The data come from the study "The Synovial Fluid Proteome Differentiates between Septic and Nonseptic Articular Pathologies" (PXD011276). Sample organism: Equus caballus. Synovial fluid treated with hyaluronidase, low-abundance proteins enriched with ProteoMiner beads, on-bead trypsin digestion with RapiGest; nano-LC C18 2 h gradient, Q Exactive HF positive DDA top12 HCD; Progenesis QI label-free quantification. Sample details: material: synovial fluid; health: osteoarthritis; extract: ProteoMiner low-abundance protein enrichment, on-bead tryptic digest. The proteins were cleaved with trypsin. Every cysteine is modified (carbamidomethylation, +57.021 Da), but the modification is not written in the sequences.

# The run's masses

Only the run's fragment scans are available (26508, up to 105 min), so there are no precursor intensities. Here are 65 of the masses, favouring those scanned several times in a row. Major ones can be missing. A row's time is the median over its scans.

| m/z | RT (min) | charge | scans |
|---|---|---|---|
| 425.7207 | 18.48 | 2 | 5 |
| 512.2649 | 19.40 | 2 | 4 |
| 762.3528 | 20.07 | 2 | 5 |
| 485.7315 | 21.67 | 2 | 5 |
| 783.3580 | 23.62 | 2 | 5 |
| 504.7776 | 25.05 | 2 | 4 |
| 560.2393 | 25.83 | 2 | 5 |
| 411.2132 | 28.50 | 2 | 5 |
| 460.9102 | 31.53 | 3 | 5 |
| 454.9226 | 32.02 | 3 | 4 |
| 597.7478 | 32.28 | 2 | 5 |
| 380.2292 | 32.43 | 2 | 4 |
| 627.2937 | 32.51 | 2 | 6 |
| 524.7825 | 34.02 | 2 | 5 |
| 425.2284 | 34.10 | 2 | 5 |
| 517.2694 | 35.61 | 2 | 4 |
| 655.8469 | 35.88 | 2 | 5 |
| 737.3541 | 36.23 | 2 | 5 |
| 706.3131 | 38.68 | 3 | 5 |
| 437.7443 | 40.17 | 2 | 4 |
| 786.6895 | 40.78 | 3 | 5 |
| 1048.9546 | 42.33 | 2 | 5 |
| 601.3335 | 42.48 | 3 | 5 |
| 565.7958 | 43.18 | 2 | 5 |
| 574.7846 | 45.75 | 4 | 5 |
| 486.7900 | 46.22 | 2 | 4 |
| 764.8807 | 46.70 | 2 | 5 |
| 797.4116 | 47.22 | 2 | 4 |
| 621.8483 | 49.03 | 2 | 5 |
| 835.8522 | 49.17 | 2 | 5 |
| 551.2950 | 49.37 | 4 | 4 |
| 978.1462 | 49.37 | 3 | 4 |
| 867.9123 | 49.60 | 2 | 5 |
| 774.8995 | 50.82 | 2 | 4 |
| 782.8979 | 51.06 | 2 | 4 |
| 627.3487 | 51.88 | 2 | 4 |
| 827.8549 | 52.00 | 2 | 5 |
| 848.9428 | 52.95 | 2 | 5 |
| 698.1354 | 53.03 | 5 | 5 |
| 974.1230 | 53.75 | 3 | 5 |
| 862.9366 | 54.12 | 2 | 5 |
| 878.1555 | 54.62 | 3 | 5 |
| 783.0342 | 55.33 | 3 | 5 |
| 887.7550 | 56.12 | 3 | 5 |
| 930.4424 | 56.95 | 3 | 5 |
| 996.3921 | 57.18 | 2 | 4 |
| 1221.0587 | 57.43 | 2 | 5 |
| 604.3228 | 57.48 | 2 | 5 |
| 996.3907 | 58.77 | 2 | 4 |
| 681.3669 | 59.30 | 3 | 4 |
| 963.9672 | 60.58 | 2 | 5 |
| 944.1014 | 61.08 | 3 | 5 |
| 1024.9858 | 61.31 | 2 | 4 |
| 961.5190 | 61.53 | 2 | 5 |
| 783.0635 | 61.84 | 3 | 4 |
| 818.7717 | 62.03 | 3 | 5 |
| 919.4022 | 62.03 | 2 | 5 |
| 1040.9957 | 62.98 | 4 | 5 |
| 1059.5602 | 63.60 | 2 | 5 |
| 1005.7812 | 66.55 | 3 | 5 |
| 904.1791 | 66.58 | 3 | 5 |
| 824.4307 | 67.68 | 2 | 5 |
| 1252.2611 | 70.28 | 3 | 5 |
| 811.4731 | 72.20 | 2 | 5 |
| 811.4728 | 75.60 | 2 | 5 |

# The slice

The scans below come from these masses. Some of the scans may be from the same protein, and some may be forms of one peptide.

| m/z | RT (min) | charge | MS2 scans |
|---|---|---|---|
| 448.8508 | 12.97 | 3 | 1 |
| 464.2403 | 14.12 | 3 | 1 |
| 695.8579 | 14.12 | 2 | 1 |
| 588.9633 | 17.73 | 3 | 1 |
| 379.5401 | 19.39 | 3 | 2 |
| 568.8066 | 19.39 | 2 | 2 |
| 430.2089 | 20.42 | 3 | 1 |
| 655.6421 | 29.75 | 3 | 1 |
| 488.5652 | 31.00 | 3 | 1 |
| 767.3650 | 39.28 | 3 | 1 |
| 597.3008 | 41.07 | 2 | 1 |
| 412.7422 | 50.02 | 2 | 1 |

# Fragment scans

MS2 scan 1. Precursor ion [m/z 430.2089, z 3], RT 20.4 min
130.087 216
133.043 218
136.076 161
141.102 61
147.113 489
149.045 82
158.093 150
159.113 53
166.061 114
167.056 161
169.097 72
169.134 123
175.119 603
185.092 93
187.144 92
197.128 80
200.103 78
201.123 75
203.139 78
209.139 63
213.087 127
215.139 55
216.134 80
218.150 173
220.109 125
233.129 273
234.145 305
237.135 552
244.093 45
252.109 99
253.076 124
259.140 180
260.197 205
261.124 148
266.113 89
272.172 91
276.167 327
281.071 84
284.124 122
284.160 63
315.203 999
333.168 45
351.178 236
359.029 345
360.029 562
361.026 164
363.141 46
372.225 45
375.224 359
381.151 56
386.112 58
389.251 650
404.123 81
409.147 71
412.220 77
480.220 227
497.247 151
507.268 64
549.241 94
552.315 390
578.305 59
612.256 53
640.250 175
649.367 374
Identified fragments: 175.119 y1, 276.167 y2, 389.251 y3, 552.315 y4, 649.367 y5, 237.135 b2, 351.178 b3, 480.220 b4, 640.250 b5, 158.093 y1-NH3, 259.140 y2-NH3, 372.225 y3-NH3, 333.168 b3-H2O, 549.241 b9-NH3++, 209.139 a2, 612.256 a5, 363.141 internal-HNE-H2O, 381.151 internal-HNE, 386.112 internal-NEC-H2O, 404.123 internal-NEC, 133.043 immonium C(cam), 136.076 immonium Y
Top candidate: VHNECPYITR
Est. probability: 99%

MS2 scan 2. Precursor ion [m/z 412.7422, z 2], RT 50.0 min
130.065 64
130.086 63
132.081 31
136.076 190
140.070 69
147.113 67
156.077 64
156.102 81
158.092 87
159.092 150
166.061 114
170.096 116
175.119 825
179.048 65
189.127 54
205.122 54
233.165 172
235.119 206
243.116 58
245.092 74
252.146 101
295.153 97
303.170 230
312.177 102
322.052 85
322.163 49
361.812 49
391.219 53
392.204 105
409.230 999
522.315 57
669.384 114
Identified fragments: 175.119 y1, 312.177 y2, 409.230 y3, 522.315 y4, 158.092 y1-NH3, 295.153 y2-NH3, 391.219 y3-H2O, 392.204 y3-NH3, 235.119 internal-PH
Top candidate: SSKIPHR
Est. probability: 98%

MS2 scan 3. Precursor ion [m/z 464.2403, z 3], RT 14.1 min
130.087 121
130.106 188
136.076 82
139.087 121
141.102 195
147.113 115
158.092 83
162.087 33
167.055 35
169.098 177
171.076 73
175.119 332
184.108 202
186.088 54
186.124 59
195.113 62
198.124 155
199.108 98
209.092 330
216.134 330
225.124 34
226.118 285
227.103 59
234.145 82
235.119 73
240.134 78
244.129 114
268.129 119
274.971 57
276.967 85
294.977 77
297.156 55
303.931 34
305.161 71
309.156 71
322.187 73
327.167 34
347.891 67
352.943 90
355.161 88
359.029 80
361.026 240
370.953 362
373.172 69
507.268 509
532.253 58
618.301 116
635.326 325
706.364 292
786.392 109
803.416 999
Identified fragments: 175.119 y1, 322.187 y2, 507.268 y4, 635.326 y5, 706.364 y6, 803.416 y7, 244.129 b2, 373.172 b3, 158.092 y1-NH3, 305.161 y2-NH3, 618.301 y5-NH3, 786.392 y7-NH3, 226.118 b2-H2O, 227.103 b2-NH3, 355.161 b3-H2O, 216.134 a2, 141.102 internal-PA-CO, 169.098 internal-PA, 186.088 internal-QG, 297.156 internal-PAQ
Top candidate: DKESKPAQGQFR
Est. probability: 99%

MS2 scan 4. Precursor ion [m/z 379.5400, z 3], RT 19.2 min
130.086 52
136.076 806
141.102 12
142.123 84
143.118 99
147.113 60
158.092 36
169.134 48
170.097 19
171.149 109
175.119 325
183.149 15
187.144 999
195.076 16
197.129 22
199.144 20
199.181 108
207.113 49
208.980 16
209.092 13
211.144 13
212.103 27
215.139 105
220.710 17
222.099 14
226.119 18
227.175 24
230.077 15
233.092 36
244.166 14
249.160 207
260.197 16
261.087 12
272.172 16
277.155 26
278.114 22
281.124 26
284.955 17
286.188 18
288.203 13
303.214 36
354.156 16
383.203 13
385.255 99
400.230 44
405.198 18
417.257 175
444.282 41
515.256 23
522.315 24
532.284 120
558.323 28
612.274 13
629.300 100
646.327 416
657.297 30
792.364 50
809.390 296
Identified fragments: 175.119 y1, 303.214 y2, 417.257 y3, 532.284 y4, 646.327 y5, 809.390 y6, 405.198 y6++, 215.139 b2, 158.092 y1-NH3, 286.188 y2-NH3, 400.230 y3-NH3, 515.256 y4-NH3, 629.300 y5-NH3, 792.364 y6-NH3, 197.129 b2-H2O, 187.144 a2, 199.181 internal-LI-CO, 227.175 internal-LI, 230.077 internal-NN(deam), 249.160 internal-IY-CO, 277.155 internal-IY, 278.114 internal-YN, 136.076 immonium Y
Top candidate: TLIYNN(deam)NKR
Est. probability: 99%

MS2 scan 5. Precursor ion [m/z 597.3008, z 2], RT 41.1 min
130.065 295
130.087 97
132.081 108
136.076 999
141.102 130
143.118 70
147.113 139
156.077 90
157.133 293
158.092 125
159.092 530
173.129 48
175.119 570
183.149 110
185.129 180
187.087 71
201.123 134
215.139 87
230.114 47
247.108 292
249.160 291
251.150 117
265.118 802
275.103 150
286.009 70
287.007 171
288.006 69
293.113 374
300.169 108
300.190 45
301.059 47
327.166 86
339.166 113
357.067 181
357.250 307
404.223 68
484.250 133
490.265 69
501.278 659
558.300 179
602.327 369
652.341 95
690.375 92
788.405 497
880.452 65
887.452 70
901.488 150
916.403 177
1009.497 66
Identified fragments: 175.119 y1, 404.223 y4, 501.278 y5, 602.327 y6, 788.405 y7, 901.488 y8, 293.113 b2, 158.092 y1-NH3, 300.169 y3-NH3, 484.250 y5-NH3, 275.103 b2-H2O, 265.118 a2, 230.114 internal-SAA, 327.166 internal-PSAA, 136.076 immonium Y, 159.092 immonium W
Top candidate: EYLWTPSAAR
Est. probability: 99%

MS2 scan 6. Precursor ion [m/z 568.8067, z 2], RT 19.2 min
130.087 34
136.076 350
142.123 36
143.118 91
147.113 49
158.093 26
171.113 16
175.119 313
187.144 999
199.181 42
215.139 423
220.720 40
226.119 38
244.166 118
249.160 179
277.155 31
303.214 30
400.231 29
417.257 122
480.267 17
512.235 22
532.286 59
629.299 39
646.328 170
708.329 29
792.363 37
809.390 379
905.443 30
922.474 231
The same neutral mass as scan 4, in a different charge state and at about the same time. Recurring here: scan 4's b2, y1, y2, y3, y4, y5 and y6.
Identified fragments: 175.119 y1, 303.214 y2, 417.257 y3, 532.286 y4, 646.328 y5, 809.390 y6, 922.474 y7, 215.139 b2, 158.093 y1-NH3, 400.231 y3-NH3, 629.299 y5-NH3, 792.363 y6-NH3, 905.443 y7-NH3, 187.144 a2, 249.160 internal-IY-CO, 277.155 internal-IY, 136.076 immonium Y
Top candidate: TLIYNN(deam)NKR
Est. probability: 99%

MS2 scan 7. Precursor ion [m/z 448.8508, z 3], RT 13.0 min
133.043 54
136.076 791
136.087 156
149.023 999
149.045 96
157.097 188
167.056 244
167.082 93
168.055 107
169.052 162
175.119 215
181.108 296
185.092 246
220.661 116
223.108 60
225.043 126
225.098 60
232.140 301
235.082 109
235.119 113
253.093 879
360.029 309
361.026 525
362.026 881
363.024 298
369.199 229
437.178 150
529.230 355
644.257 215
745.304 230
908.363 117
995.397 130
Identified fragments: 175.119 y1, 232.140 y2, 369.199 y3, 529.230 y4, 644.257 y5, 745.304 y6, 908.363 y7, 995.397 y8, 253.093 b2, 437.178 b4, 235.082 b2-H2O, 225.098 a2, 157.097 internal-PS-CO, 167.082 internal-PS-H2O, 185.092 internal-PS, 133.043 immonium C(cam), 136.076 immonium Y
Top candidate: HDPSYTDCHGR
Est. probability: 99%

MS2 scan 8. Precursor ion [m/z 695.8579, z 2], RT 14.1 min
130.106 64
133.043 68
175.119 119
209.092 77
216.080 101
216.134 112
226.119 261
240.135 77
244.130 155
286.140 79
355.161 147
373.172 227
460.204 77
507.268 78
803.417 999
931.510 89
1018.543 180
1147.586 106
The same neutral mass as scan 3, at another charge and at about the same time. The peaks in common include that scan's b2, b3, y1, y4 and y7.
Identified fragments: 175.119 y1, 507.268 y4, 803.417 y7, 931.510 y8, 1018.543 y9, 1147.586 y10, 244.130 b2, 373.172 b3, 460.204 b4, 226.119 b2-H2O, 355.161 b3-H2O, 216.134 a2
Top candidate: DKESKPAQGQFR
Est. probability: 99%

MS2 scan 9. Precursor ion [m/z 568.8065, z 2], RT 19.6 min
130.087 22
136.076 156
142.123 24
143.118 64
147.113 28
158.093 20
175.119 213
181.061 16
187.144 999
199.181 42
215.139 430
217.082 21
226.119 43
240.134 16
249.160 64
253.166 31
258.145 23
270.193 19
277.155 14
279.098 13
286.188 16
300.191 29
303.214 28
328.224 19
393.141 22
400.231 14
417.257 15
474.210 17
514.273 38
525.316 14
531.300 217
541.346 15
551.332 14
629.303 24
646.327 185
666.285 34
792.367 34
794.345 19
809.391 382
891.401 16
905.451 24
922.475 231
The same neutral mass as scan 4, in a different charge state and at about the same time. A modification may sit on another residue here, which would move the fragments between the two sites. The peaks in common include that scan's b2, y1, y2, y3, y5 and y6.
Identified fragments: 175.119 y1, 303.214 y2, 417.257 y3, 531.300 y4, 646.327 y5, 809.391 y6, 922.475 y7, 215.139 b2, 328.224 b3, 158.093 y1-NH3, 286.188 y2-NH3, 400.231 y3-NH3, 514.273 y4-NH3, 629.303 y5-NH3, 792.367 y6-NH3, 905.451 y7-NH3, 187.144 a2, 249.160 internal-IY-CO, 277.155 internal-IY, 279.098 internal-YN(deam), 393.141 internal-YN(deam)N, 136.076 immonium Y
Top candidate: TLIYN(deam)NNKR
Est. probability: 99%

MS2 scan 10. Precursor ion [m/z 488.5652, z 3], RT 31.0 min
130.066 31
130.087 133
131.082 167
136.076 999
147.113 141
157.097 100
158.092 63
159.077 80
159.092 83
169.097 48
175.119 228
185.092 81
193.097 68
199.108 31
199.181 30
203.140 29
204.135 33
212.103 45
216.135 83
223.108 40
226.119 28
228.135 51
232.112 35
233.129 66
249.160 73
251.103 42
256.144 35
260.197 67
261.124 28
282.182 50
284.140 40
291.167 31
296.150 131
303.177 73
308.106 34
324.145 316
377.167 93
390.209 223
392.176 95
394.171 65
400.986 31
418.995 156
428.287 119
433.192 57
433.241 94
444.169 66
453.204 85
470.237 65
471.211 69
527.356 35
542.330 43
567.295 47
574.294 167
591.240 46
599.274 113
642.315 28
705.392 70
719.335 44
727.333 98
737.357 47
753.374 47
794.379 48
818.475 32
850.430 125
Identified fragments: 175.119 y1, 303.177 y3, 390.209 y4, 574.294 y6, 737.357 y7, 794.379 y8, 324.145 b2, 471.211 b3, 599.274 b4, 727.333 b6, 158.092 y1-NH3, 470.237 y5-NH3, 453.204 b3-H2O, 296.150 a2, 157.097 internal-SP-CO, 185.092 internal-SP, 223.108 internal-YS-CO, 251.103 internal-YS, 136.076 immonium Y, 159.092 immonium W
Top candidate: HWFQAGYSPSGAR
Est. probability: 99%

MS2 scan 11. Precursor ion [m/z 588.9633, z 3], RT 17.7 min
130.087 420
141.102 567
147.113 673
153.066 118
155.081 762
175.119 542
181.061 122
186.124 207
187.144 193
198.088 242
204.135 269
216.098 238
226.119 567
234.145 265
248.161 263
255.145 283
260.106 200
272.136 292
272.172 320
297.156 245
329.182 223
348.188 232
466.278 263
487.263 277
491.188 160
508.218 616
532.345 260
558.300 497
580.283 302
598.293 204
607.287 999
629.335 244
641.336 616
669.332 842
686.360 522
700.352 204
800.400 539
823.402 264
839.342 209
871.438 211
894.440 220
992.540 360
Identified fragments: 175.119 y1, 272.172 y2, 487.263 y4, 558.300 y5, 629.335 y6, 686.360 y7, 800.400 y8, 871.438 y9, 272.136 b2, 598.293 b6, 669.332 b7, 823.402 b9, 894.440 b10, 255.145 y2-NH3, 580.283 b6-H2O, 641.336 a7, 226.119 internal-PGA, 297.156 internal-APGA
Top candidate: RDPGATAPGAANGAASQPR
Est. probability: 99%

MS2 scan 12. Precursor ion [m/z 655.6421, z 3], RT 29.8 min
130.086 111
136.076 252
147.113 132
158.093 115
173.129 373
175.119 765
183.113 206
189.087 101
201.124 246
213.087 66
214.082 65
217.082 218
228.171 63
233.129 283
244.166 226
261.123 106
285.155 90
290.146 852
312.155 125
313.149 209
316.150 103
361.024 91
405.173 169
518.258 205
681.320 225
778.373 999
Identified fragments: -
Top candidate: no reliable match

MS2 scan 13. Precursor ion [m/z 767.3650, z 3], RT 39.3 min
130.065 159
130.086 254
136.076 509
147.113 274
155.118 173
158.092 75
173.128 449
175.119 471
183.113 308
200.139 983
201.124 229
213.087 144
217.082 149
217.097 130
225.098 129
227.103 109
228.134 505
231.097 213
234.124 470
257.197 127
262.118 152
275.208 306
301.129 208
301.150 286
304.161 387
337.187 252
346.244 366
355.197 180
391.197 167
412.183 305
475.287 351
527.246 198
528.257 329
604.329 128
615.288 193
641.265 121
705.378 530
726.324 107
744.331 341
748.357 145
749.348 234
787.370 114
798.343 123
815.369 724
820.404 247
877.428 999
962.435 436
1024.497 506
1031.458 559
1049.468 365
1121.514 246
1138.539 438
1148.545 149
Identified fragments: 147.113 y1, 275.208 y2, 346.244 y3, 475.287 y4, 604.329 y5, 705.378 y6, 820.404 y7, 877.428 y8, 1024.497 y9, 1138.539 y10, 228.134 b2, 391.197 b3, 528.257 b4, 615.288 b5, 744.331 b6, 815.369 b7, 962.435 b8, 1049.468 b9, 130.086 y1-NH3, 257.197 y2-H2O, 1121.514 y10-NH3, 726.324 b6-H2O, 798.343 b7-NH3, 1031.458 b9-H2O, 200.139 a2, 787.370 a7, 173.128 internal-SI-CO, 183.113 internal-SI-H2O, 201.124 internal-SI, 213.087 internal-TE-H2O, 217.082 internal-SE, 225.098 internal-HS, 231.097 internal-TE, 234.124 internal-NF-CO, 262.118 internal-NF, 301.129 internal-YH, 136.076 immonium Y
Top candidate: NLYHSEAFSINFGDTEEAKK
Est. probability: 99%

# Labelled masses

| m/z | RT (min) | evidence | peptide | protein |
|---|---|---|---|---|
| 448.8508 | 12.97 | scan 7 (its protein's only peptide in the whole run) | HDPSYTDCHGR | FNDC1 (rests on one peptide) |
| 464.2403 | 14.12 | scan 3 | DKESKPAQGQFR | COL14A1 |
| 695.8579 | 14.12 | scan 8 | DKESKPAQGQFR | COL14A1 |
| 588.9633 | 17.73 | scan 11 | RDPGATAPGAANGAASQPR | LOX |
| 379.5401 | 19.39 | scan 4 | TLIYNN(deam)NKR | a variant or close relative of IGL |
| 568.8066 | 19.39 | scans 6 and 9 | TLIYN(deam)NNKR | a variant or close relative of IGL |
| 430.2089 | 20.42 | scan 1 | VHNECPYITR | CPN1 |
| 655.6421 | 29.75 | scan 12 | unknown | - |
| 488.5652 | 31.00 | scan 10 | HWFQAGYSPSGAR | LOX |
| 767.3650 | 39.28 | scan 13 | NLYHSEAFSINFGDTEEAKK | SERPINA1 |
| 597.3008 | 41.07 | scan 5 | EYLWTPSAAR | NRP2 |
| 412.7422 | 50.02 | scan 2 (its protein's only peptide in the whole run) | SSKIPHR | NCAPD3 (rests on one peptide) |

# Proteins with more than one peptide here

- Scans 10 and 11: 2 peptides of Lysyl oxidase homolog (LOX, A0A3Q2H482). These scans cover residues 70-88 and 123-135 of its 419 residues.